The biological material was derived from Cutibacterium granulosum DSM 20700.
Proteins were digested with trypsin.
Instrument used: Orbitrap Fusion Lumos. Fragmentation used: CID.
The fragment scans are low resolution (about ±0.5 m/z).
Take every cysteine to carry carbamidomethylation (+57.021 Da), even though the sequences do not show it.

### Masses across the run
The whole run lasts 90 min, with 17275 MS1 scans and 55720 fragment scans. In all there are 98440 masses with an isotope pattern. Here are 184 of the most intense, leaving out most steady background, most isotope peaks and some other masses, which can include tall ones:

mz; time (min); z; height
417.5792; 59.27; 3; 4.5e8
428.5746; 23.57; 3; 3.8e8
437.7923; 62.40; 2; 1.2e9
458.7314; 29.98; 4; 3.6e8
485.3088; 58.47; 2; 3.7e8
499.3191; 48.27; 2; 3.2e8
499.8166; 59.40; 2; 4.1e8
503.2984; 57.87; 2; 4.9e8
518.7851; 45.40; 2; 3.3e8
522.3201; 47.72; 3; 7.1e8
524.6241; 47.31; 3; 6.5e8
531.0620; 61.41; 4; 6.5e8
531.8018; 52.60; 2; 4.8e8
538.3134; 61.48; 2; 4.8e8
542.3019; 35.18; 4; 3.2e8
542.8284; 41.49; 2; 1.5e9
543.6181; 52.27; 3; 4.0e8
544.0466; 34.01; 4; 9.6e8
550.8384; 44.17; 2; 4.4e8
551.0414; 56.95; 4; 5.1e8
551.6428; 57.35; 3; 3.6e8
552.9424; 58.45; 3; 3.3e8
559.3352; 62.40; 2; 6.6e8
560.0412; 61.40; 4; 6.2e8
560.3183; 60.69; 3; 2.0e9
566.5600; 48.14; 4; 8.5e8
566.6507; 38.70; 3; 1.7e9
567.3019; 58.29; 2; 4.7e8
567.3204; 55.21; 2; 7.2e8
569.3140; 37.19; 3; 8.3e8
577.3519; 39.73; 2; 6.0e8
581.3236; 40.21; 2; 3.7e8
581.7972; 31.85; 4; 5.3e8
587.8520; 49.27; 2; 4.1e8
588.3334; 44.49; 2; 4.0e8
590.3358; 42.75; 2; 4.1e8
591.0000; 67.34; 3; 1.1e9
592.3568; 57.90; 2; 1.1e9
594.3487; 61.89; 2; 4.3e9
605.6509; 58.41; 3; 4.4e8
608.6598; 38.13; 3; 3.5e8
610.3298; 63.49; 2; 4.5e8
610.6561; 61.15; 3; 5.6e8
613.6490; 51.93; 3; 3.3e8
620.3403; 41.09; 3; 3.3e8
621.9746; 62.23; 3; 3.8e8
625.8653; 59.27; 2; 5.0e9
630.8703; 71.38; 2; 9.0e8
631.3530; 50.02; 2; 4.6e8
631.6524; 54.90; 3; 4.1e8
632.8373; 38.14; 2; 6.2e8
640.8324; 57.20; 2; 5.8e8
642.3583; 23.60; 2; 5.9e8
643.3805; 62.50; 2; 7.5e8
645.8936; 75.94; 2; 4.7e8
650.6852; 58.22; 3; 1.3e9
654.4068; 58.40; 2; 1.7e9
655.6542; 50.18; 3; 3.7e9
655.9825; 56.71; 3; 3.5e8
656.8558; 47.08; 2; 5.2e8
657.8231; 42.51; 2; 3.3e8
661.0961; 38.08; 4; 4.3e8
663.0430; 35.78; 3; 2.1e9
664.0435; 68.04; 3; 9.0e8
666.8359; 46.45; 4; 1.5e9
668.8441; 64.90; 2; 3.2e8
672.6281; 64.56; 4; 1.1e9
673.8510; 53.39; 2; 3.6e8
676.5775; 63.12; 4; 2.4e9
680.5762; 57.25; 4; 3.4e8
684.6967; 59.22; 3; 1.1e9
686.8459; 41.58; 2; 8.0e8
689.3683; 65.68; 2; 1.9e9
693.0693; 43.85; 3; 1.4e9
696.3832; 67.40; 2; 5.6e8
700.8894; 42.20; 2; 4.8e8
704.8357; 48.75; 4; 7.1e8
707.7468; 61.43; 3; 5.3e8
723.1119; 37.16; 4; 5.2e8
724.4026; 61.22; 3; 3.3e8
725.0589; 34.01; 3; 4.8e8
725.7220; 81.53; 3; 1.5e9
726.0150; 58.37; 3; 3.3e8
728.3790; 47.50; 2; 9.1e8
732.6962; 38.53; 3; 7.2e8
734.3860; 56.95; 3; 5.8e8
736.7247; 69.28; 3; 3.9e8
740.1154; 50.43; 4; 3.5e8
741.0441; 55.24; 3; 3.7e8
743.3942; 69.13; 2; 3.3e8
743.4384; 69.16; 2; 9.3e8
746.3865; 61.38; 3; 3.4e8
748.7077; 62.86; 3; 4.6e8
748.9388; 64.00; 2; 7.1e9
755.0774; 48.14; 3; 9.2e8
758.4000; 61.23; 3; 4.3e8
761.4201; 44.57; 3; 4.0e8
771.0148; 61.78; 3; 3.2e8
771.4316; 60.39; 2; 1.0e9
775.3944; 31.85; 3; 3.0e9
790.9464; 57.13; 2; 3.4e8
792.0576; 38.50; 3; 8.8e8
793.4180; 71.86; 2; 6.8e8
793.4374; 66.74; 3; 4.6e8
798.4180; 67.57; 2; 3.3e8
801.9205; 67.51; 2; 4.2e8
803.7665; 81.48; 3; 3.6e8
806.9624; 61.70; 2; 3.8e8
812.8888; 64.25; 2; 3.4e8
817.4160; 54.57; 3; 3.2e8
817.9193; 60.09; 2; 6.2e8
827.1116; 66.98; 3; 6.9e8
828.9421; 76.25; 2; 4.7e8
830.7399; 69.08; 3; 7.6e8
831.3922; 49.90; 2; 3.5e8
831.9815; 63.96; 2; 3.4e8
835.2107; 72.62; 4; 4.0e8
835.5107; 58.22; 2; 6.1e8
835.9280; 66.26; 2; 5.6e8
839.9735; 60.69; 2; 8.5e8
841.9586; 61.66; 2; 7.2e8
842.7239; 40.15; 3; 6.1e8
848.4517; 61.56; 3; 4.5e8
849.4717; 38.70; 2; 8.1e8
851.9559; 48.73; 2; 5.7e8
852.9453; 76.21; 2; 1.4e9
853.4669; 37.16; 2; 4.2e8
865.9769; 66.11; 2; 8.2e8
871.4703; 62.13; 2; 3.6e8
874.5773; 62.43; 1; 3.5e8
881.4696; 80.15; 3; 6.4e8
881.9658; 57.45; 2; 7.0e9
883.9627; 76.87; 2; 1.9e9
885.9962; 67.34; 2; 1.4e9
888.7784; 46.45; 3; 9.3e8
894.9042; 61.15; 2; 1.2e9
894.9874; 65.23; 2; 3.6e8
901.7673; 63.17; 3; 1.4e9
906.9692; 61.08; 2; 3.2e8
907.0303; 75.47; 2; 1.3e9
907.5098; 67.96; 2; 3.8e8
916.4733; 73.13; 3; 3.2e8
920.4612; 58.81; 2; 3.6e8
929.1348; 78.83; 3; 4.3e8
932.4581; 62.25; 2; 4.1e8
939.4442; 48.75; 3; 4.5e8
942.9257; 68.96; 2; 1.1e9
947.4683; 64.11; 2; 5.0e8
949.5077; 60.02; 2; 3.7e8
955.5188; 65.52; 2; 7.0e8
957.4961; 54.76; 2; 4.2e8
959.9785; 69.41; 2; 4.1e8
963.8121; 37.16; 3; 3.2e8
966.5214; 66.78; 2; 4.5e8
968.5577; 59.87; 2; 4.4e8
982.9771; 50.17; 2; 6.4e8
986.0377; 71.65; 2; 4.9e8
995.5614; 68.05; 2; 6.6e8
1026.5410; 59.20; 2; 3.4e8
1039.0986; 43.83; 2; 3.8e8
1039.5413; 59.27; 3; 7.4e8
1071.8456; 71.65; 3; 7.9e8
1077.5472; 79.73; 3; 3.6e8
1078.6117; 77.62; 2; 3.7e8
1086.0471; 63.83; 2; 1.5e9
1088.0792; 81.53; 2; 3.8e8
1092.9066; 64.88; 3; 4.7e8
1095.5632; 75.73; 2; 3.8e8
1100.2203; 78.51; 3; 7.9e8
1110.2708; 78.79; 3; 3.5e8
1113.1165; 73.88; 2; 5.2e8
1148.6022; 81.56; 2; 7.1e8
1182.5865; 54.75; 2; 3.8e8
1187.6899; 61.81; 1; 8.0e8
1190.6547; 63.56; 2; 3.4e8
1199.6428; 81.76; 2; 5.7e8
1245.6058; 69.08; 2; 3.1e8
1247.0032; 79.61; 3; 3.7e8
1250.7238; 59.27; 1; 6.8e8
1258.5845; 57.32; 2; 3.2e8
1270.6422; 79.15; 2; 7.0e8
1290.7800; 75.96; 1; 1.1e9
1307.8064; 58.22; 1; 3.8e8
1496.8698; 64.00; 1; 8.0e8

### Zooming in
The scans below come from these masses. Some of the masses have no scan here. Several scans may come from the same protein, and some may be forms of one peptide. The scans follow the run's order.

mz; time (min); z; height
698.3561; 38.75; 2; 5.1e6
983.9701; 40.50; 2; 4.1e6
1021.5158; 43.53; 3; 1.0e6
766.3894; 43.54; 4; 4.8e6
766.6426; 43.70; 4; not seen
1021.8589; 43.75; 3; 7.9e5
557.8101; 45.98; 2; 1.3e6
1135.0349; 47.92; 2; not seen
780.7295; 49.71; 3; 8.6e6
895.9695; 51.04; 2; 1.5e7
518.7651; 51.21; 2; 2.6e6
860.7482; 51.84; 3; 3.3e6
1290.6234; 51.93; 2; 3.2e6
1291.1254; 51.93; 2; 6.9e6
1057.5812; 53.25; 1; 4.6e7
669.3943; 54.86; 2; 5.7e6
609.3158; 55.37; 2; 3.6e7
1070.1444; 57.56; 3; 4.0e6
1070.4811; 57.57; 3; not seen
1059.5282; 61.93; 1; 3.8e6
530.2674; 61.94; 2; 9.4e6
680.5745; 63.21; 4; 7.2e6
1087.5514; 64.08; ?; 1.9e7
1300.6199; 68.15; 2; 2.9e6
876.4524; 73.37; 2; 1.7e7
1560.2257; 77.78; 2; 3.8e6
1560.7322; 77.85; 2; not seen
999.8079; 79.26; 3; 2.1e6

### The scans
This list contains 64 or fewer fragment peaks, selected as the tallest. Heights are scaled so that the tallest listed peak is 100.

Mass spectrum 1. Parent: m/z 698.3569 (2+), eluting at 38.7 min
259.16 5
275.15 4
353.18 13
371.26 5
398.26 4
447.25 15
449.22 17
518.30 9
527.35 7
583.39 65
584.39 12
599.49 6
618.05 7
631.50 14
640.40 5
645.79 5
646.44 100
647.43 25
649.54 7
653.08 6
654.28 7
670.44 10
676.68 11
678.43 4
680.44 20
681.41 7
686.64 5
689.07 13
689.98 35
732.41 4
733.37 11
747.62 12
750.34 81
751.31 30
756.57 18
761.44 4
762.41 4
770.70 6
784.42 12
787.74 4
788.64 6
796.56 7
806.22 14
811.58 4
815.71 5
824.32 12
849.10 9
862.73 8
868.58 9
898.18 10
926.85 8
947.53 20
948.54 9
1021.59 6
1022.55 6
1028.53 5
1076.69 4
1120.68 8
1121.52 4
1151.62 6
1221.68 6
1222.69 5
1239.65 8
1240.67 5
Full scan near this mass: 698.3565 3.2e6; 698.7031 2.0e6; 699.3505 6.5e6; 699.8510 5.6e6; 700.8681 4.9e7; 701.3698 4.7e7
Possible sequences:
#1 RYEWDGTLVTR - firm
Ions assigned: 646.44 y6; 761.44 y7 +D; 947.53 y8 +W; 1076.69 y9 +E; 1239.65 y10 +Y; 449.22 b3 +RYE; 750.34 b5 +WD; 1021.59 b8 +GTL; 1120.68 b9 +V; 259.16 y2-NH3; 732.41 b5-H2O; 733.37 b5-NH3; 647.43 y6 isotope; 751.31 b5 isotope; 948.54 y8 isotope; 1121.52 b9 isotope; 1240.67 y10 isotope

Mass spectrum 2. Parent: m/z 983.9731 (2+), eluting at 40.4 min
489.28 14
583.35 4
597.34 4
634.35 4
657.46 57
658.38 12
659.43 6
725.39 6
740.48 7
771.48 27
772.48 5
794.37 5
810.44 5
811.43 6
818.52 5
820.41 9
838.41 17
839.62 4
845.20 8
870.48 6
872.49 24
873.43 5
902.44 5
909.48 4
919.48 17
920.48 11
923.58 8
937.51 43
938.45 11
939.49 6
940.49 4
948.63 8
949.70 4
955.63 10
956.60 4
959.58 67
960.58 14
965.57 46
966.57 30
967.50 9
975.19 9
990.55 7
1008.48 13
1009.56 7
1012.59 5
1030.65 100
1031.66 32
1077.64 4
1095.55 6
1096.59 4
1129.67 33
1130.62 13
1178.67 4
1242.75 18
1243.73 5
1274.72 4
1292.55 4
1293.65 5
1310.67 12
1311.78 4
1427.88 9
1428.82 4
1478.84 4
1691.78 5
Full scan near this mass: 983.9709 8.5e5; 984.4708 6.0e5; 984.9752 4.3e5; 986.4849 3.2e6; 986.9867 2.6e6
Possible sequences:
#1 YDTCGQLVASTNPAGGVTR - firm
Ions assigned: 489.28 y5; 657.46 y7 +PA; 771.48 y8 +N; 872.49 y9 +T; 959.58 y10 +S; 1030.65 y11 +A; 1129.67 y12 +V; 1242.75 y13 +L; 1427.88 y15 +GQ; 845.20 y17++ +TC; 902.44 y18++ +D; 597.34 b5; 725.39 b6 +Q; 838.41 b7 +L; 937.51 b8 +V; 1008.48 b9 +A; 1095.55 b10 +S; 1310.67 b12 +TN; 1478.84 b14 +PA; 1691.78 b17 +GGV; 1012.59 y11-H2O; 820.41 b7-H2O; 919.48 b8-H2O; 990.55 b9-H2O; 1077.64 b10-H2O; 1178.67 b11-H2O; 1292.55 b12-H2O; 1293.65 b12-NH3; 810.44 a7; 909.48 a8; 975.19 prec-H2O++; 658.38 y7 isotope; 772.48 y8 isotope; 873.43 y9 isotope; 938.45 b8 isotope; 960.58 y10 isotope; 1009.56 b9 isotope; 1031.66 y11 isotope; 1096.59 b10 isotope; 1130.62 y12 isotope; 1243.73 y13 isotope; 1311.78 b12 isotope; 1428.82 y15 isotope

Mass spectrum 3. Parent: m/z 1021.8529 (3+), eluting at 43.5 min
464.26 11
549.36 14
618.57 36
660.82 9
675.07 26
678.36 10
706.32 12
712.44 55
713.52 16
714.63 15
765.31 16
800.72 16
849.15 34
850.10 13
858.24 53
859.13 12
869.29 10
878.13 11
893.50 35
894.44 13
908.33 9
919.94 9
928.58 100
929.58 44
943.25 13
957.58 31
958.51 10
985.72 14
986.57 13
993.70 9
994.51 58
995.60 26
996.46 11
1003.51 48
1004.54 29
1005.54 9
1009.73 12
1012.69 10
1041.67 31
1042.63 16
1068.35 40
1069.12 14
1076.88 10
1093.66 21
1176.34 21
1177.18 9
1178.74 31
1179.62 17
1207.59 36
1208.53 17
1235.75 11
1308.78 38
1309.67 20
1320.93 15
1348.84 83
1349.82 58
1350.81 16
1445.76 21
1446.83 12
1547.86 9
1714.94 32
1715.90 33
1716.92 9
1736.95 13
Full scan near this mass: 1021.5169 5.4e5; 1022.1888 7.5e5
Possible sequences:
#1 ILDRVDTDIHGLPATHTNVTGASECLTR as its M+1 isotope - good
#2 ILDRVDTDIHGLPATHTN[Deamidated]VTGASECLTR - speculative
Ions assigned, assuming the first: 549.36 y4; 678.36 y5 +E; 893.50 y8 +GAS; 994.51 y9 +T; 1093.66 y10 +V; 1207.59 y11 +N; 1308.78 y12 +T; 1445.76 y13 +H; 1714.94 y16 +PAT; 858.24 y16++; 943.25 y18++ +GL; 1068.35 y20++ +IH; 1176.34 y22++ +TD; 712.44 b6; 1041.67 b9 +TDI; 1178.74 b10 +H; 1235.75 b11 +G; 618.57 b11++; 1348.84 b12 +L; 878.13 b16++; 985.72 b18++ +TN; 869.29 b16-H2O++; 1076.88 b20-H2O++; 675.07 b12++ or y19+++; 765.31 y6 or y14-H2O++; 800.72 b15-H2O++ or y15-H2O++; 928.58 b8 or b17++; 713.52 b6 isotope; 894.44 y8 isotope; 995.60 y9 isotope; 1042.63 b9 isotope; 1179.62 b10 isotope; 1208.53 y11 isotope; 1309.67 y12 isotope; 1349.82 b12 isotope; 1446.83 y13 isotope; 1715.90 y16 isotope

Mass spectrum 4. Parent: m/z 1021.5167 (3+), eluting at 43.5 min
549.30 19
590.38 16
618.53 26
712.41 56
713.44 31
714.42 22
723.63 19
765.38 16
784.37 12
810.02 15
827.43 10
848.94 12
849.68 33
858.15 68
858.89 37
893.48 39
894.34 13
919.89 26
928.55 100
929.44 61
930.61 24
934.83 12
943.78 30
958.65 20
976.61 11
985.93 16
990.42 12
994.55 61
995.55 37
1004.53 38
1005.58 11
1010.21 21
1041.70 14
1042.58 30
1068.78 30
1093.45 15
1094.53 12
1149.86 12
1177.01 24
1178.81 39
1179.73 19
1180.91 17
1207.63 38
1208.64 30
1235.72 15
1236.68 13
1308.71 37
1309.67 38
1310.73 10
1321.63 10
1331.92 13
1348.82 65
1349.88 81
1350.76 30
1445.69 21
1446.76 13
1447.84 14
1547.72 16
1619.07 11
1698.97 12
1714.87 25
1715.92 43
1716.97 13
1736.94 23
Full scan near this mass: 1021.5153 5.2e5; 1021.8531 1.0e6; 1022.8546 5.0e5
Possible sequences:
#1 ILDRVDTDIHGLPATHTNVTGASECLTR - firm
Ions assigned: 549.30 y4; 765.38 y6 +SE; 893.48 y8 +GA; 994.55 y9 +T; 1207.63 y11 +NV; 1308.71 y12 +T; 1445.69 y13 +H; 1714.87 y16 +PAT; 858.15 y16++; 712.41 b6; 1041.70 b9 +TDI; 1178.81 b10 +H; 1235.72 b11 +G; 618.53 b11++; 1348.82 b12 +L; 985.93 b18++; 1149.86 b22++; 848.94 y16-H2O++; 1736.94 b16-H2O; 723.63 b13++ or y13++; 928.55 b8 or b17++; 976.61 b18-H2O++ or y9-H2O; 713.44 b6 isotope; 894.34 y8 isotope; 995.55 y9 isotope; 1179.73 b10 isotope; 1208.64 y11 isotope; 1236.68 b11 isotope; 1309.67 y12 isotope; 1446.76 y13 isotope

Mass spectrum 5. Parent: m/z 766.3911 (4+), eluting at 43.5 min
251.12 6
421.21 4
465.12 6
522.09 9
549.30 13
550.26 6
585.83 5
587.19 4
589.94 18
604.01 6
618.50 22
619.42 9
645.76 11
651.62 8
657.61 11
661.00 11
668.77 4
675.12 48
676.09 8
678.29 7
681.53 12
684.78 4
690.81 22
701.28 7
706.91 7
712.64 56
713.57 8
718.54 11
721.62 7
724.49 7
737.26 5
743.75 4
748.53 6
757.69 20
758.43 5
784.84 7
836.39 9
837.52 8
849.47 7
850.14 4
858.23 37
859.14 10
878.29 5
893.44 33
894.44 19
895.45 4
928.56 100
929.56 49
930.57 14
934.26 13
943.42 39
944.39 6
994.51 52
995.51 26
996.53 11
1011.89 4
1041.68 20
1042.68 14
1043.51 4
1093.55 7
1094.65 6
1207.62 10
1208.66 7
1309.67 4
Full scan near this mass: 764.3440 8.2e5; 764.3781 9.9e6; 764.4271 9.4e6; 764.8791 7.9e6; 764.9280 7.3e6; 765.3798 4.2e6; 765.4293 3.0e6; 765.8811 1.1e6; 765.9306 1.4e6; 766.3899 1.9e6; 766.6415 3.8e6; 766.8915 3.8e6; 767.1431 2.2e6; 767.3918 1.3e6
The same neutral mass as scan 4, in a different charge state and at about the same time. Recurring here: that scan's b9, b11++, y4, y8, y9, y11 and y16++.
Possible sequences:
#1 ILDRVDTDIHGLPATHTNVTGASECLTR - firm
Ions assigned: 549.30 y4; 678.29 y5 +E; 836.39 y7 +AS; 893.44 y8 +G; 994.51 y9 +T; 1093.55 y10 +V; 1207.62 y11 +N; 858.23 y16++; 943.42 y18++ +GL; 1041.68 b9; 589.94 b10++ +H; 618.50 b11++ +G; 878.29 b16++; 657.61 b18+++ +TN; 690.81 b19+++ +V; 934.26 y18-H2O++; 675.12 b12++ or y19+++; 712.64 y20+++ or b6; 928.56 b8 or b17++; 550.26 y4 isotope; 894.44 y8 isotope; 995.51 y9 isotope; 1042.68 b9 isotope; 1094.65 y10 isotope; 1208.66 y11 isotope

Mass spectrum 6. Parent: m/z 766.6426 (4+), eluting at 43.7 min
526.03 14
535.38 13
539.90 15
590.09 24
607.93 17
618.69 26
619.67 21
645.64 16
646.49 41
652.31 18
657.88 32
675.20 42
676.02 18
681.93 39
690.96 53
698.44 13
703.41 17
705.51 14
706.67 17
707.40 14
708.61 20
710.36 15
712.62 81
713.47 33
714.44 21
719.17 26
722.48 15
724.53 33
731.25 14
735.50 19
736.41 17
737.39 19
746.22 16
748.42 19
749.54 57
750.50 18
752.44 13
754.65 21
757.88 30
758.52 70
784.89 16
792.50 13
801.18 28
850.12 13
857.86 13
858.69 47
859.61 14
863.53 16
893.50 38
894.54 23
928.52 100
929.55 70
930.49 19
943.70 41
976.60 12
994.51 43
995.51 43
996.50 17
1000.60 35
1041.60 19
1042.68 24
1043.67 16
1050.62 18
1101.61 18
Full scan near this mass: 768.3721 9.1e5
Possible sequences:
#1 ILDRVDTDIHGLPATHTNVTGASECLTR as its M+1 isotope - good
Ions assigned: 893.50 y8; 994.51 y9 +T; 1041.60 b9; 590.09 b10++ +H; 748.42 y6-NH3; 712.62 y20+++ or b6; 928.52 b8 or b17++; 976.60 y9-H2O or b18-H2O++; 894.54 y8 isotope

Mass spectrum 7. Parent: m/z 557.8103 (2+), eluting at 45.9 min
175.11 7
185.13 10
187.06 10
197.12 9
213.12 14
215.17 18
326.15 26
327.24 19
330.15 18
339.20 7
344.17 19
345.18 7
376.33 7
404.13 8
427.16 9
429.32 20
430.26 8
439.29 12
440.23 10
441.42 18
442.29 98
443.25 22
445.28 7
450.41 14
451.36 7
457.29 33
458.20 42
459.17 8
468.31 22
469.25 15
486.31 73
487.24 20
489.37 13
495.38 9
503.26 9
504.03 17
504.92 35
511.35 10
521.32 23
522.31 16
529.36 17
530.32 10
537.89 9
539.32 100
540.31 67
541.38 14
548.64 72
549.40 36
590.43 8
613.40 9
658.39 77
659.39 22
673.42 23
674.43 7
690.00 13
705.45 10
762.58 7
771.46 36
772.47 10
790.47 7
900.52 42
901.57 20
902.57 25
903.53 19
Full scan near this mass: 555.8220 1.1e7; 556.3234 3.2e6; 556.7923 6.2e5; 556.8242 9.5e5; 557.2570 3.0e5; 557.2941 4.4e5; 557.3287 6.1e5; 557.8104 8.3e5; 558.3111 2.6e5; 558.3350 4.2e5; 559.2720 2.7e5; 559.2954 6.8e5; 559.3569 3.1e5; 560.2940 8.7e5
Possible sequences:
#1 LTELTDPLGR - firm
Ions assigned: 175.11 y1 +R; 442.29 y4 +PLG; 658.39 y6 +TD; 771.46 y7 +L; 900.52 y8 +E; 215.17 b2 +LT; 344.17 b3 +E; 457.29 b4 +L; 673.42 b6 +TD; 197.12 b2-H2O; 326.15 b3-H2O; 439.29 b4-H2O; 429.32 a4; 548.64 prec-H2O++; 443.25 y4 isotope; 659.39 y6 isotope; 674.43 b6 isotope; 772.47 y7 isotope; 901.57 y8 isotope

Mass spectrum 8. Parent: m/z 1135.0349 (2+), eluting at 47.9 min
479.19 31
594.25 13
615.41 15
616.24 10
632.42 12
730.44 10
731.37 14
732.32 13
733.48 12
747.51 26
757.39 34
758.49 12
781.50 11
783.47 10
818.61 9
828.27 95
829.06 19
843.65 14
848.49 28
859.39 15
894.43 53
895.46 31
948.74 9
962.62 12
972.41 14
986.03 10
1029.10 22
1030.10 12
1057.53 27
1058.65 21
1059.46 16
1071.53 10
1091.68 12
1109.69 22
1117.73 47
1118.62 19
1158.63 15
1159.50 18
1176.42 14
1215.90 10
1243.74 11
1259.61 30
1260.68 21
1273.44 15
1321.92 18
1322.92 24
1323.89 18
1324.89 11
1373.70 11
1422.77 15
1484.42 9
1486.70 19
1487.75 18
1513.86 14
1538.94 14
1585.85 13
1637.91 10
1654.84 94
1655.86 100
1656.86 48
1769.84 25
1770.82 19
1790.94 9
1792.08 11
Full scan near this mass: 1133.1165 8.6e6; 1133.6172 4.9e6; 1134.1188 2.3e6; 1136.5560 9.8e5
Possible sequences:
#1 LVSSIDPAGGLTTYHYDSCGR - firm
Ions assigned: 479.19 y4; 594.25 y5 +D; 757.39 y6 +Y; 894.43 y7 +H; 1057.53 y8 +Y; 1158.63 y9 +T; 1259.61 y10 +T; 1486.70 y13 +GGL; 1654.84 y15 +PA; 828.27 y15++; 1769.84 y16 +D; 1029.10 y19++ +SSI; 615.41 b6; 783.47 b8 +PA; 1790.94 b17; 758.49 y6 isotope; 895.46 y7 isotope; 1058.65 y8 isotope; 1260.68 y10 isotope; 1487.75 y13 isotope; 1655.86 y15 isotope; 1770.82 y16 isotope; 1792.08 b17 isotope

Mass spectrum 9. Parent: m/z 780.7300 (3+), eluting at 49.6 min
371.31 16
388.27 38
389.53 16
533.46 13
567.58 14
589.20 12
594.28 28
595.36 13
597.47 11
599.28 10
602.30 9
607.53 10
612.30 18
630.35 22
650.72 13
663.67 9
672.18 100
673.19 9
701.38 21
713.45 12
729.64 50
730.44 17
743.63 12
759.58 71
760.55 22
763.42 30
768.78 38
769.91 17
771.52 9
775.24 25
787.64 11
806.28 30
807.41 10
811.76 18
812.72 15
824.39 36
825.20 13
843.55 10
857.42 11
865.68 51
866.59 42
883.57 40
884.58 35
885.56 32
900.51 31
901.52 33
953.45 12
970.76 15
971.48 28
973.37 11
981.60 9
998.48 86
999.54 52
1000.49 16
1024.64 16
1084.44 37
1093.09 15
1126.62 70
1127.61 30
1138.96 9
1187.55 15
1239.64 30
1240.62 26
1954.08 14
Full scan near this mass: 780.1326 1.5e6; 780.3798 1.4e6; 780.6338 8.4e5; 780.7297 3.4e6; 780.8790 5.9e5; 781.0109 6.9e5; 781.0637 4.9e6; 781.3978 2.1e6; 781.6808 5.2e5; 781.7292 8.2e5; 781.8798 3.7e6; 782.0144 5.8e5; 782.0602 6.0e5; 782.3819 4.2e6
Possible sequences:
#1 RITFSYDDAGLLAGAATNDGRR - good
Ions assigned: 388.27 y3 +GRR; 672.18 y14++; 729.64 y15++ +D; 371.31 b3 +RIT; 883.57 b7; 998.48 b8 +D; 1126.62 b10 +AG; 1239.64 b11 +L; 701.38 y6-NH3; 771.52 y7-H2O; 843.55 y8-NH3; 900.51 y9-NH3; 971.48 y10-NH3; 999.54 b8 isotope; 1127.61 b10 isotope; 1240.62 b11 isotope

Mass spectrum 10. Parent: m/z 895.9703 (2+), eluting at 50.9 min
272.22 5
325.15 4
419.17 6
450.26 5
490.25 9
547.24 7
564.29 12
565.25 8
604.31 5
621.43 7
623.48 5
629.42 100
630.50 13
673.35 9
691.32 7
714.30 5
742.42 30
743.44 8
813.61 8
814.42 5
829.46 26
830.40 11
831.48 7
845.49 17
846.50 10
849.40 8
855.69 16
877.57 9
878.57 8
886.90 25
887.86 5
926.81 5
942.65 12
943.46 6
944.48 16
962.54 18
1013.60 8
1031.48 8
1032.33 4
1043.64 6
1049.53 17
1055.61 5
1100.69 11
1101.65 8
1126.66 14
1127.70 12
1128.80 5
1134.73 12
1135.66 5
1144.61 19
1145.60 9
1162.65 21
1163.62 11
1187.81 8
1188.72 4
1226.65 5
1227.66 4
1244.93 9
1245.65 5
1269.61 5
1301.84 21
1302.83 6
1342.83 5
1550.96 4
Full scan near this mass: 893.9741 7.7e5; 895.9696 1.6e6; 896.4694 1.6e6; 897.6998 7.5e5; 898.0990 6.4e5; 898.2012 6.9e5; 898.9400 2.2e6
Possible sequences:
#1 AFEAAGGSGTLSLPNSAIK - firm
Ions assigned: 629.42 y6; 742.42 y7 +L; 829.46 y8 +S; 942.65 y9 +L; 1043.64 y10 +T; 1100.69 y11 +G; 1187.81 y12 +S; 1244.93 y13 +G; 1301.84 y14 +G; 419.17 b4; 490.25 b5 +A; 547.24 b6 +G; 604.31 b7 +G; 691.32 b8 +S; 849.40 b10 +GT; 962.54 b11 +L; 1049.53 b12 +S; 1162.65 b13 +L; 1226.65 y13-H2O; 673.35 b8-H2O; 944.48 b11-H2O; 1031.48 b12-H2O; 1144.61 b13-H2O; 886.90 prec-H2O++; 630.50 y6 isotope; 743.44 y7 isotope; 830.40 y8 isotope; 943.46 y9 isotope; 1032.33 b12-H2O isotope; 1101.65 y11 isotope; 1145.60 b13-H2O isotope; 1163.62 b13 isotope; 1188.72 y12 isotope; 1302.83 y14 isotope

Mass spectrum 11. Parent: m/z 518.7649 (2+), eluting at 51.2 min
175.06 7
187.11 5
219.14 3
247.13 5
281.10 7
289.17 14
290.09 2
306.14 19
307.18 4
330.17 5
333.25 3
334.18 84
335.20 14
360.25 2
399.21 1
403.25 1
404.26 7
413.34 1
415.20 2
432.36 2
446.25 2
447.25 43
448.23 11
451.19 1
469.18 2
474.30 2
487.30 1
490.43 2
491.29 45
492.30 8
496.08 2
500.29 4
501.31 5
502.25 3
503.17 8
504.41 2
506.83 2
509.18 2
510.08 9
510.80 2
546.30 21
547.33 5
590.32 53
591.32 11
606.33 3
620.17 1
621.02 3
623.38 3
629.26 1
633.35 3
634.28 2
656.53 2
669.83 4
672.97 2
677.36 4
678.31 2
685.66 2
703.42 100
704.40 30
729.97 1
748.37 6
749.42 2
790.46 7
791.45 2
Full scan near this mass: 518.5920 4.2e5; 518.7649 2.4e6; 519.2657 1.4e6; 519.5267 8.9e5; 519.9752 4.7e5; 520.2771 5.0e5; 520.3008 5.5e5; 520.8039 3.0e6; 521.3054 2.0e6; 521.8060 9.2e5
Possible sequences:
#1 FWLVSDNR - firm
Ions assigned: 175.06 y1 +R; 289.17 y2 +N; 404.26 y3 +D; 491.29 y4 +S; 590.32 y5 +V; 703.42 y6 +L; 334.18 b2 +FW; 447.25 b3 +L; 546.30 b4 +V; 633.35 b5 +S; 748.37 b6 +D; 474.30 y4-NH3; 306.14 a2; 510.08 prec-H2O++; 448.23 b3 isotope; 492.30 y4 isotope; 547.33 b4 isotope; 591.32 y5 isotope; 634.28 b5 isotope; 704.40 y6 isotope; 749.42 b6 isotope

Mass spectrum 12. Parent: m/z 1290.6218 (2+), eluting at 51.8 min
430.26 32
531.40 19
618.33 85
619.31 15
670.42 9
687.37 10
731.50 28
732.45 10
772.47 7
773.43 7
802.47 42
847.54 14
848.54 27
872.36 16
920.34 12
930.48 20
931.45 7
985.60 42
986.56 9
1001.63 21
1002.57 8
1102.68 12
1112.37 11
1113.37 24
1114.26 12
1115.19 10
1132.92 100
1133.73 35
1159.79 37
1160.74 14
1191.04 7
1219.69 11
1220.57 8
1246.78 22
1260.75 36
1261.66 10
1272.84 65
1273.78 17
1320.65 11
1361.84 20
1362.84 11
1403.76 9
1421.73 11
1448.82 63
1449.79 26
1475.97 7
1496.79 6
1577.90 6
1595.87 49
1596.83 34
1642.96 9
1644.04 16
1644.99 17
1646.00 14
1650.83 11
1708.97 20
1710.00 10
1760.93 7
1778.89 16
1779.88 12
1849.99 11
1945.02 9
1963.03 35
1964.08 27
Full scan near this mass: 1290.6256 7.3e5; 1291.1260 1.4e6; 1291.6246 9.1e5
Possible sequences:
#1 VTDPCGGGQIFSTTGTAQAISTPTGR - firm
Ions assigned: 430.26 y4; 531.40 y5 +T; 618.33 y6 +S; 731.50 y7 +I; 802.47 y8 +A; 930.48 y9 +Q; 1001.63 y10 +A; 1102.68 y11 +T; 1159.79 y12 +G; 1260.75 y13 +T; 1361.84 y14 +T; 1448.82 y15 +S; 1595.87 y16 +F; 1708.97 y17 +I; 1132.92 y23++; 1191.04 y24++ +D; 687.37 b7; 872.36 b9 +GQ; 985.60 b10 +I; 1219.69 b12 +FS; 1320.65 b13 +T; 1421.73 b14 +T; 1650.83 b17 +GTA; 1778.89 b18 +Q; 1849.99 b19 +A; 1963.03 b20 +I; 1577.90 y16-H2O; 1403.76 b14-H2O; 1760.93 b18-H2O; 1945.02 b20-H2O; 619.31 y6 isotope; 732.45 y7 isotope; 931.45 y9 isotope; 986.56 b10 isotope; 1002.57 y10 isotope; 1160.74 y12 isotope; 1220.57 b12 isotope; 1261.66 y13 isotope; 1362.84 y14 isotope; 1449.79 y15 isotope; 1596.83 y16 isotope; 1710.00 y17 isotope; 1779.88 b18 isotope; 1964.08 b20 isotope

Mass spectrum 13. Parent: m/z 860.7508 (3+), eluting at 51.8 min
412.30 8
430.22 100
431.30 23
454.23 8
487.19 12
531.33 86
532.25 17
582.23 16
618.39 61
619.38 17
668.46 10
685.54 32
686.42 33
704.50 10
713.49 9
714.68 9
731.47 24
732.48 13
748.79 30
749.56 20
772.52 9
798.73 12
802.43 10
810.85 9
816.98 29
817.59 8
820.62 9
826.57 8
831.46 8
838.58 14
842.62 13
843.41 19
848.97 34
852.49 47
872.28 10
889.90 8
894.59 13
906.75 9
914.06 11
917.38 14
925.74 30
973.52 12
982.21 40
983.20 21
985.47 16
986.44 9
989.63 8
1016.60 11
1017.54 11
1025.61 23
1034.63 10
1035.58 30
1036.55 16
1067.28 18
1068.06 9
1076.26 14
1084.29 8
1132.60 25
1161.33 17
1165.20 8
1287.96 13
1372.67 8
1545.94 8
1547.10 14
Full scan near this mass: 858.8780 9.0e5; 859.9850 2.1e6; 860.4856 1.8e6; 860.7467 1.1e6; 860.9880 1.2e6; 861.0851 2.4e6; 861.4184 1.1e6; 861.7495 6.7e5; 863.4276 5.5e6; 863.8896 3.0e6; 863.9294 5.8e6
Same neutral mass as scan 12, at another charge and at about the same time. The peaks in common include that scan's b9, b10, y4, y5, y6, y7 and y8.
Possible sequences:
#1 VTDPCGGGQIFSTTGTAQAISTPTGR - good
Ions assigned: 430.22 y4; 531.33 y5 +T; 618.39 y6 +S; 731.47 y7 +I; 802.43 y8 +A; 798.73 y16++; 872.28 b9; 985.47 b10 +I; 1132.60 b11 +F; 889.90 b18++; 925.74 b19++ +A; 982.21 b20++ +I; 1025.61 b21++ +S; 412.30 y4-H2O; 713.49 y7-H2O; 816.98 b17-H2O++; 1016.60 b21-H2O++; 1067.28 b22-H2O++; 431.30 y4 isotope; 532.25 y5 isotope; 619.38 y6 isotope; 732.48 y7 isotope; 986.44 b10 isotope

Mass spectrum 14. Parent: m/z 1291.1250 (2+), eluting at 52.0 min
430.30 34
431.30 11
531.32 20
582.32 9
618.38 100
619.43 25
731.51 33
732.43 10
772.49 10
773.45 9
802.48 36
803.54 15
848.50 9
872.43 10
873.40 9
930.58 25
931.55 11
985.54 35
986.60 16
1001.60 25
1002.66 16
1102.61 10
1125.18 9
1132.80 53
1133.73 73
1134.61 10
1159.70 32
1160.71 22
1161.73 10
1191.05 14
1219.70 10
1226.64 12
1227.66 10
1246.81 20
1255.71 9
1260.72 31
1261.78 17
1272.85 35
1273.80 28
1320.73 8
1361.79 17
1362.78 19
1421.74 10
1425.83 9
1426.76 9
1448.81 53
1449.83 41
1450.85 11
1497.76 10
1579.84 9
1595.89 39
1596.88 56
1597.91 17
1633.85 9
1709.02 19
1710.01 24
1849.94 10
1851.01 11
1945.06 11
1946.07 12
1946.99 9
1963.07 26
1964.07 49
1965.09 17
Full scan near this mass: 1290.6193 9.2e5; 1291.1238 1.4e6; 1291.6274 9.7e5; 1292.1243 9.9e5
Possible sequences:
#1 VTDPCGGGQIFSTTGTAQAISTPTGR as its M+1 isotope - firm
Ions assigned: 430.30 y4; 531.32 y5 +T; 618.38 y6 +S; 731.51 y7 +I; 802.48 y8 +A; 930.58 y9 +Q; 1001.60 y10 +A; 1102.61 y11 +T; 1159.70 y12 +G; 1260.72 y13 +T; 1361.79 y14 +T; 1448.81 y15 +S; 1595.89 y16 +F; 1709.02 y17 +I; 872.43 b9; 985.54 b10 +I; 1219.70 b12 +FS; 1320.73 b13 +T; 1421.74 b14 +T; 1579.84 b16 +GT; 1849.94 b19 +AQA; 1963.07 b20 +I; 1633.85 b17-NH3; 1945.06 b20-H2O; 431.30 y4 isotope; 619.43 y6 isotope; 732.43 y7 isotope; 803.54 y8 isotope; 931.55 y9 isotope; 986.60 b10 isotope; 1002.66 y10 isotope; 1160.71 y12 isotope; 1261.78 y13 isotope; 1449.83 y15 isotope; 1710.01 y17 isotope; 1851.01 b19 isotope; 1946.07 b20-H2O isotope

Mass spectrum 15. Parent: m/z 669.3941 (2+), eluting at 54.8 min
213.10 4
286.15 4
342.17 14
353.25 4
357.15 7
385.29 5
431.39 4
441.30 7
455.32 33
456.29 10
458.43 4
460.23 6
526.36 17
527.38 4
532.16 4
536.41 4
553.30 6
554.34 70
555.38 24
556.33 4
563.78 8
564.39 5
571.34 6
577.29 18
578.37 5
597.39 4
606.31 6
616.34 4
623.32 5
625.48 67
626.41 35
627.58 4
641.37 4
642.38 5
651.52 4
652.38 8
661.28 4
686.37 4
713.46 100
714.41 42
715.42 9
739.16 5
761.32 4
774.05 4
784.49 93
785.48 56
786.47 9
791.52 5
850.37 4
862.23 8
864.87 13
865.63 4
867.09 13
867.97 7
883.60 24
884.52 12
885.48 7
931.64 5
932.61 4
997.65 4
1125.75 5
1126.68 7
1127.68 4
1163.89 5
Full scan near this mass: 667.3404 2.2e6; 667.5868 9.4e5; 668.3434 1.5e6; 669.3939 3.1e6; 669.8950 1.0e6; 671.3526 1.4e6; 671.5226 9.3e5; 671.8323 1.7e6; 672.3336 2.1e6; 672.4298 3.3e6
Possible sequences:
#1 LVELVAPDGGVIR - firm
Ions assigned: 616.34 y6; 713.46 y7 +P; 784.49 y8 +A; 883.60 y9 +V; 1125.75 y11 +EL; 213.10 b2 +LV; 342.17 b3 +E; 455.32 b4 +L; 554.34 b5 +V; 625.48 b6 +A; 536.41 b5-H2O; 526.36 a5; 456.29 b4 isotope; 555.38 b5 isotope; 626.41 b6 isotope; 714.41 y7 isotope; 785.48 y8 isotope; 884.52 y9 isotope

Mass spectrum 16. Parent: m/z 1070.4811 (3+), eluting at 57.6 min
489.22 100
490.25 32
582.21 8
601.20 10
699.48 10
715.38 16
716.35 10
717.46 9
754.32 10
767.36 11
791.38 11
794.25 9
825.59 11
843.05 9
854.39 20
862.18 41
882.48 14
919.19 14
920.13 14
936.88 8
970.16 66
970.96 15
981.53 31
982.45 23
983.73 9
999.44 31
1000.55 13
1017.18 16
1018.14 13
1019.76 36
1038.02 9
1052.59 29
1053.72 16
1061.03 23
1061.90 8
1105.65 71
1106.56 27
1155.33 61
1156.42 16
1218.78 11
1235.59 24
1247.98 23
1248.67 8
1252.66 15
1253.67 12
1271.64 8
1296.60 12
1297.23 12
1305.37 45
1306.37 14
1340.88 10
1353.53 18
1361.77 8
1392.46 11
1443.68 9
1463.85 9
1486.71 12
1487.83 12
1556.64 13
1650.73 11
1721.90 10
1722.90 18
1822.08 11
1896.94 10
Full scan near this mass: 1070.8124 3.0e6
Possible sequences:
#1 YTYTADGQVATVTDPTGEIAHYSYDPCGR as its M+1 isotope - firm
Ions assigned: 489.22 y4; 767.36 y6 +YD; 854.39 y7 +S; 1722.90 y15; 862.18 y15++; 970.16 y17++ +TD; 1019.76 y18++ +V; 1105.65 y20++ +AT; 1155.33 y21++ +V; 1247.98 y23++ +GQ; 1305.37 y24++ +D; 1340.88 y25++ +A; 715.38 b6; 999.44 b9 +GQV; 1486.71 b14; 843.05 b16++ +PT; 1061.03 y19-H2O++; 1463.85 y27-H2O++; 582.21 b5-H2O; 754.32 b7-H2O; 882.48 b8-H2O; 981.53 b9-H2O; 1252.66 b12-H2O; 983.73 b19-H2O++; 490.25 y4 isotope; 1000.55 b9 isotope; 1253.67 b12-H2O isotope; 1487.83 b14 isotope

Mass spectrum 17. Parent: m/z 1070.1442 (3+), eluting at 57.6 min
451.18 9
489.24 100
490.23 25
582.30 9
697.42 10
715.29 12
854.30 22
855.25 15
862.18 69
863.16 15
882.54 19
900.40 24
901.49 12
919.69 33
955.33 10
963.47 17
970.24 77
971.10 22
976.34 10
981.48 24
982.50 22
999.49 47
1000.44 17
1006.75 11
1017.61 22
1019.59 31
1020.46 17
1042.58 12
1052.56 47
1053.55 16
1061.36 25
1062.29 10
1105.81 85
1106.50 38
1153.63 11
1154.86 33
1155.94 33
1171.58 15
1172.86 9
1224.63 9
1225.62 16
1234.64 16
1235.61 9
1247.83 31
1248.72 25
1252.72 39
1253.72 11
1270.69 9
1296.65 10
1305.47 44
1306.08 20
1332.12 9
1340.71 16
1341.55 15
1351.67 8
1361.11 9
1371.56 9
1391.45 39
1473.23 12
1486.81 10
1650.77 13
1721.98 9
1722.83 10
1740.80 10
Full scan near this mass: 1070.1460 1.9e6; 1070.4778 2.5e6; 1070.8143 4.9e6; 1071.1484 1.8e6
Possible sequences:
#1 YTYTADGQVATVTDPTGEIAHYSYDPCGR - firm
Ions assigned: 489.24 y4; 854.30 y7 +SYD; 1225.62 y10 +AHY; 862.18 y15++; 919.69 y16++ +D; 970.24 y17++ +T; 1019.59 y18++ +V; 1105.81 y20++ +AT; 1154.86 y21++ +V; 1247.83 y23++ +GQ; 1305.47 y24++ +D; 1340.71 y25++ +A; 1391.45 y26++ +T; 715.29 b6; 900.40 b8 +GQ; 999.49 b9 +V; 1171.58 b11 +AT; 1270.69 b12 +V; 1371.56 b13 +T; 1486.81 b14 +D; 582.30 b5-H2O; 981.48 b9-H2O; 1052.56 b10-H2O; 1153.63 b11-H2O; 1351.67 b25-H2O++; 490.23 y4 isotope; 855.25 y7 isotope; 901.49 b8 isotope; 1053.55 b10-H2O isotope

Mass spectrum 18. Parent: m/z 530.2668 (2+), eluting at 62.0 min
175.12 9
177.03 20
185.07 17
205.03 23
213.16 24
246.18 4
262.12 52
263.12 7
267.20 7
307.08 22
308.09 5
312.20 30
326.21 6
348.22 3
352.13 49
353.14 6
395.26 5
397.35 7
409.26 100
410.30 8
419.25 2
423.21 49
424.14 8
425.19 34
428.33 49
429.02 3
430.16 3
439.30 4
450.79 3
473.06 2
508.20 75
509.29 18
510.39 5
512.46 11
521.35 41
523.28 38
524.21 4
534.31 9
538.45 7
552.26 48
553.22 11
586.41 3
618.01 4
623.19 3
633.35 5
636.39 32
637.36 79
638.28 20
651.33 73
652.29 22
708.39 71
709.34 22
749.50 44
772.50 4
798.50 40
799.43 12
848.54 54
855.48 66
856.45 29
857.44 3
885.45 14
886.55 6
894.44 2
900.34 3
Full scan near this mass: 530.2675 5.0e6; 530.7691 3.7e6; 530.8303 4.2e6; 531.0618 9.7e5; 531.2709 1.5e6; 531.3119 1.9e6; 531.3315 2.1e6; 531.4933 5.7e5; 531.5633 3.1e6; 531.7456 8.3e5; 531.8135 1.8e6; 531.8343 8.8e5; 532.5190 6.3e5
Possible sequences:
#1 GFFAEVFSR - firm
Ions assigned: 175.12 y1 +R; 262.12 y2 +S; 409.26 y3 +F; 508.20 y4 +V; 637.36 y5 +E; 708.39 y6 +A; 855.48 y7 +F; 428.33 y7++; 205.03 b2 +GF; 352.13 b3 +F; 423.21 b4 +A; 552.26 b5 +E; 651.33 b6 +V; 798.50 b7 +F; 885.45 b8 +S; 534.31 b5-H2O; 633.35 b6-H2O; 177.03 a2; 395.26 a4; 521.35 prec-H2O++; 353.14 b3 isotope; 410.30 y3 isotope; 424.14 b4 isotope; 509.29 y4 isotope; 553.22 b5 isotope; 638.28 y5 isotope; 652.29 b6 isotope; 709.34 y6 isotope; 799.43 b7 isotope; 856.45 y7 isotope; 886.55 b8 isotope

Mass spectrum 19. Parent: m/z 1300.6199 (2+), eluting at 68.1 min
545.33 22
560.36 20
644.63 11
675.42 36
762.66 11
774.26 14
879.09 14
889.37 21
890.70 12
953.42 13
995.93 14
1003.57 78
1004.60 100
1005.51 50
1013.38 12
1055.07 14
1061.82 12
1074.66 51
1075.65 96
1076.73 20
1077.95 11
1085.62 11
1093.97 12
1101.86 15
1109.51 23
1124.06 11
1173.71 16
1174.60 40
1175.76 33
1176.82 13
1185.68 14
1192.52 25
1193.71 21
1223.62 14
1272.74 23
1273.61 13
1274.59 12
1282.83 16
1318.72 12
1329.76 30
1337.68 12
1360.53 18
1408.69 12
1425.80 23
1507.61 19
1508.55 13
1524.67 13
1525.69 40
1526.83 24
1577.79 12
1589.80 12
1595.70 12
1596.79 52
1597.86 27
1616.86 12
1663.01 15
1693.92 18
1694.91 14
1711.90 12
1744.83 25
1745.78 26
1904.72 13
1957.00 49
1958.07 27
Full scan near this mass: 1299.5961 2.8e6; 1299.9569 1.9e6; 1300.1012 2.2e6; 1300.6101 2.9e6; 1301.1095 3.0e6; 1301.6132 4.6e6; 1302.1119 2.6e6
Possible sequences:
#1 LTGLVCPDGATWGYGYDVDGNLTR - good
Ions assigned: 560.36 y5; 675.42 y6 +D; 774.26 y7 +V; 889.37 y8 +D; 1109.51 y10 +GY; 1272.74 y11 +Y; 1329.76 y12 +G; 1616.86 y14 +TW; 1744.83 y16 +GA; 1957.00 y18 +PD; 644.63 b6; 1085.62 b11; 1711.90 b16; 1693.92 b16-H2O; 1273.61 y11 isotope; 1694.91 b16-H2O isotope; 1745.78 y16 isotope; 1958.07 y18 isotope

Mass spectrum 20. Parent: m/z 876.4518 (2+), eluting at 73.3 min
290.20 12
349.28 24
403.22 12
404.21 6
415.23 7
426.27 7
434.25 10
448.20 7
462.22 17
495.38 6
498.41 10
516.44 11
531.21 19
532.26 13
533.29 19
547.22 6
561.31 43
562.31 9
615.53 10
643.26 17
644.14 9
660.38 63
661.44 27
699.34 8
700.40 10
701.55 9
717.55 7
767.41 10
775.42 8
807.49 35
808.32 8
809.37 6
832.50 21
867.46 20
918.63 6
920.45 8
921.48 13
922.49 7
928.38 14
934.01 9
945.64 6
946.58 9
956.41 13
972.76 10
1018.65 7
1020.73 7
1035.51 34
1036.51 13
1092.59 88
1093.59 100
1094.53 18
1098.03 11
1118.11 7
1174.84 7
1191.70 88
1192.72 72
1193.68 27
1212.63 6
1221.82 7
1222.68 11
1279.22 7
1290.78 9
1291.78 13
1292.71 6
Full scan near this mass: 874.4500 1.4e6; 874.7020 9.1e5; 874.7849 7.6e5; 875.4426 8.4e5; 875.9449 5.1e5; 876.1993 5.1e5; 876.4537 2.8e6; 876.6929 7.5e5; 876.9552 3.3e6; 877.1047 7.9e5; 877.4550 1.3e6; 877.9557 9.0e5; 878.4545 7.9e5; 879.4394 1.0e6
Possible sequences:
#1 YGQLVVGDLFEQLDR - firm
Ions assigned: 290.20 y2 +DR; 403.22 y3 +L; 531.21 y4 +Q; 807.49 y6 +FE; 920.45 y7 +L; 1035.51 y8 +D; 1092.59 y9 +G; 1191.70 y10 +V; 1290.78 y11 +V; 349.28 b3 +YGQ; 462.22 b4 +L; 561.31 b5 +V; 717.55 b7 +VG; 832.50 b8 +D; 945.64 b9 +L; 1221.82 b11 +FE; 1018.65 y8-NH3; 699.34 b7-H2O; 700.40 b7-NH3; 434.25 a4; 533.29 a5; 643.26 y5-NH3 or b6-NH3; 660.38 y5 or b6; 867.46 prec-H2O++; 562.31 b5 isotope; 808.32 y6 isotope; 1036.51 y8 isotope; 1192.72 y10 isotope

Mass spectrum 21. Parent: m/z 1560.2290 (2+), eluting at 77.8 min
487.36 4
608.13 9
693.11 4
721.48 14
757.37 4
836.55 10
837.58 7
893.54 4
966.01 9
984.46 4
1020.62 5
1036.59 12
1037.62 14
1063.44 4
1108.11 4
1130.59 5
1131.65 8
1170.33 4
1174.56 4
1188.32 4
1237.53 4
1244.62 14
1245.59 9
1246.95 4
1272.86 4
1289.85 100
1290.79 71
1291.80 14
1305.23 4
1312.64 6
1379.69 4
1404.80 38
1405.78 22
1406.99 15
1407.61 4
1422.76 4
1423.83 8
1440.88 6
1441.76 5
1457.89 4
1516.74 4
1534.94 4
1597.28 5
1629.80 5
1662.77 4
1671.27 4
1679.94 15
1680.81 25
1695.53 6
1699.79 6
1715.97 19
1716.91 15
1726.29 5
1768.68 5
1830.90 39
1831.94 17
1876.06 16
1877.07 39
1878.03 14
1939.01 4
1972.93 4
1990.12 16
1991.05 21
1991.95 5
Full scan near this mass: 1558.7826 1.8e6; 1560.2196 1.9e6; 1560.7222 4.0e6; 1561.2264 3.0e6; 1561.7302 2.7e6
Possible sequences:
#1 ADFSVFGDYQNPVQFDPGVAEDFSAQLR - good
Ions assigned: 487.36 y4; 721.48 y6 +FS; 836.55 y7 +D; 1036.59 y9 +AE; 1289.85 y12 +PGV; 1404.80 y13 +D; 1679.94 y15 +QF; 1876.06 y17 +PV; 1990.12 y18 +N; 1130.59 b10; 1244.62 b11 +N; 1440.88 b13 +PV; 1715.97 b15 +QF; 1830.90 b16 +D; 1272.86 y12-NH3; 1534.94 y14-NH3; 984.46 b9-H2O; 1422.76 b13-H2O; 1423.83 b13-NH3; 837.58 y7 isotope; 1245.59 b11 isotope; 1290.79 y12 isotope; 1405.78 y13 isotope; 1441.76 b13 isotope; 1716.91 b15 isotope; 1831.94 b16 isotope; 1991.05 y18 isotope

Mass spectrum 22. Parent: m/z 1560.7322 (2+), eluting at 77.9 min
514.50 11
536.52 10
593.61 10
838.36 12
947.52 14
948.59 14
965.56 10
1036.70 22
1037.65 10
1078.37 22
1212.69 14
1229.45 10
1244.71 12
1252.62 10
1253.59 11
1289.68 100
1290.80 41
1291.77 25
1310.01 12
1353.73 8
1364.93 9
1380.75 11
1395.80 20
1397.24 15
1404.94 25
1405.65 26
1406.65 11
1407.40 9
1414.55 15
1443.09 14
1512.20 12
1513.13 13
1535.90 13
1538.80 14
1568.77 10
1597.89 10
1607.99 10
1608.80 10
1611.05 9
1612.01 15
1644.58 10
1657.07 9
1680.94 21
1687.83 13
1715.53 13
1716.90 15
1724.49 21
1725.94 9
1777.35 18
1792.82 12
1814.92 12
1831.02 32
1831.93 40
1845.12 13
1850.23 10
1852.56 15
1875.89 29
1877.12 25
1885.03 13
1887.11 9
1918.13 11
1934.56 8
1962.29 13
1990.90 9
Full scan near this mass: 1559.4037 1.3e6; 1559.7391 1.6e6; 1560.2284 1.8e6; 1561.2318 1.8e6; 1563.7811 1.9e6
Possible sequences:
#1 ADFSVFGDYQNPVQFDPGVAEDFSAQLR as its M+1 isotope - tentative
Ions assigned: 965.56 y8; 1036.70 y9 +A; 1289.68 y12 +PGV; 1404.94 y13 +D; 1875.89 y17; 1244.71 b11; 1568.77 b14 +PVQ; 1831.02 b16 +FD; 948.59 y8-NH3; 1037.65 y9 isotope; 1290.80 y12 isotope; 1831.93 b16 isotope

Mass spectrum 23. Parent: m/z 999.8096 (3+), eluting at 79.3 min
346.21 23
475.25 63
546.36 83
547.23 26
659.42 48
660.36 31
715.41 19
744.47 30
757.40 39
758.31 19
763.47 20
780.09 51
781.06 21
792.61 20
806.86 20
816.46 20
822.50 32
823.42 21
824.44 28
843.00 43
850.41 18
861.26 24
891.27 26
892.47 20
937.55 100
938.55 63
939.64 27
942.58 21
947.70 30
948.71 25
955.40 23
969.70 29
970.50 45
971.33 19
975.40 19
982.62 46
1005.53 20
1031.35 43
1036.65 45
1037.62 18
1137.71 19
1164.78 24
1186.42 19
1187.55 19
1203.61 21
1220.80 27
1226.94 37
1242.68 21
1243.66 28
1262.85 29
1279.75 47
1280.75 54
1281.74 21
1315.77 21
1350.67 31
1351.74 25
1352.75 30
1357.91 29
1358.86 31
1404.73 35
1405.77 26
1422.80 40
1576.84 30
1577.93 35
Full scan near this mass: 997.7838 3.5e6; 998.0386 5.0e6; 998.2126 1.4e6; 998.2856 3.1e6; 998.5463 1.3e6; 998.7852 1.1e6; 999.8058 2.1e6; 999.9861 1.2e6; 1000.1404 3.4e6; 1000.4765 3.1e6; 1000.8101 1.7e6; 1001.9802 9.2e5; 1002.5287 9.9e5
Possible sequences:
#1 VCSQDATELSEALTAAADQVDYLAEQAK - firm
Ions assigned: 346.21 y3 +QAK; 546.36 y5 +AE; 659.42 y6 +L; 822.50 y7 +Y; 937.55 y8 +D; 1036.65 y9 +V; 1164.78 y10 +Q; 1279.75 y11 +D; 1350.67 y12 +A; 891.27 b8; 1404.73 b13; 824.44 b16++ +TAA; 1031.35 b20++; 1226.94 b23++ +DYL; 1203.61 b11-NH3; 780.09 b15-H2O++; 475.25 b4 or y4; 744.47 b14-H2O++ or b7-H2O; 1576.84 b15 or y15-NH3; 547.23 y5 isotope; 823.42 y7 isotope; 938.55 y8 isotope; 1037.62 y9 isotope; 1351.74 y12 isotope; 1405.77 b13 isotope

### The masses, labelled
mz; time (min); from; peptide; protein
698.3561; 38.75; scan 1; RYEWDGTLVTR; Sugar-binding protein (A0A9X5R356)
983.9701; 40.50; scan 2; YDTCGQLVASTNPAGGVTR; Sugar-binding protein (A0A9X5R356)
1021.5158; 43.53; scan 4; ILDRVDTDIHGLPATHTNVTGASECLTR; Sugar-binding protein (A0A9X5R356)
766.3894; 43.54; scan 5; ILDRVDTDIHGLPATHTNVTGASECLTR; Sugar-binding protein (A0A9X5R356)
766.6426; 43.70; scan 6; ILDRVDTDIHGLPATHTNVTGASECLTR as its M+1 isotope; Sugar-binding protein (A0A9X5R356)
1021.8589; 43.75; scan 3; ILDRVDTDIHGLPATHTNVTGASECLTR as its M+1 isotope; Sugar-binding protein (A0A9X5R356)
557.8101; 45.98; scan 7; LTELTDPLGR; Sugar-binding protein (A0A9X5R356)
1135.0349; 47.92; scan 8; LVSSIDPAGGLTTYHYDSCGR; Sugar-binding protein (A0A9X5R356)
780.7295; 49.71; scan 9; RITFSYDDAGLLAGAATNDGRR; Sugar-binding protein (A0A9X5R356)
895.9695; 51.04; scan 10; AFEAAGGSGTLSLPNSAIK; Sugar-binding protein (A0A9X5R356)
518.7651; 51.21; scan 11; FWLVSDNR; Sugar-binding protein (A0A9X5R356)
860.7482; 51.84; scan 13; VTDPCGGGQIFSTTGTAQAISTPTGR; Sugar-binding protein (A0A9X5R356)
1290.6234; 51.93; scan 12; VTDPCGGGQIFSTTGTAQAISTPTGR; Sugar-binding protein (A0A9X5R356)
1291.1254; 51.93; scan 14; VTDPCGGGQIFSTTGTAQAISTPTGR as its M+1 isotope; Sugar-binding protein (A0A9X5R356)
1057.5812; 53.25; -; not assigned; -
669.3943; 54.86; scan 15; LVELVAPDGGVIR; Sugar-binding protein (A0A9X5R356)
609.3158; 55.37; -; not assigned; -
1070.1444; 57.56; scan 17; YTYTADGQVATVTDPTGEIAHYSYDPCGR; Sugar-binding protein (A0A9X5R356)
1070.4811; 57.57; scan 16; YTYTADGQVATVTDPTGEIAHYSYDPCGR as its M+1 isotope; Sugar-binding protein (A0A9X5R356)
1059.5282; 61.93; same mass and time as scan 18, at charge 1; GFFAEVFSR; Sugar-binding protein (A0A9X5R356)
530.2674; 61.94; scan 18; GFFAEVFSR; Sugar-binding protein (A0A9X5R356)
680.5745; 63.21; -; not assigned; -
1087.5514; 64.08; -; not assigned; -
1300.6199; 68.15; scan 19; LTGLVCPDGATWGYGYDVDGNLTR; Sugar-binding protein (A0A9X5R356)
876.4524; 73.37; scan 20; YGQLVVGDLFEQLDR; Sugar-binding protein (A0A9X5R356)
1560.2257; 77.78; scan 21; ADFSVFGDYQNPVQFDPGVAEDFSAQLR; Sugar-binding protein (A0A9X5R356)
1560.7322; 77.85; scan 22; ADFSVFGDYQNPVQFDPGVAEDFSAQLR as its M+1 isotope (uncertain); Sugar-binding protein (A0A9X5R356), if the peptide is right
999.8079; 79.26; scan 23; VCSQDATELSEALTAAADQVDYLAEQAK; Sugar-binding protein (A0A9X5R356)

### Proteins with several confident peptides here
- Scans 1, 2, 3, 4, 5, 6, 7, 8, 9, 10, 11, 12, 13, 14, 15, 16, 17, 18, 19, 20, 21 and 23: 16 peptides of Sugar-binding protein (L860_09065, A0A9X5R356). These scans cover residues 2-29, 55-63, 67-94, 203-217, 235-253, 408-415, 457-478, 500-510, 761-773, 824-901, 962-990, 1027-1045 and 1054-1084 of its 1868 residues. Scan 22 may belong here too.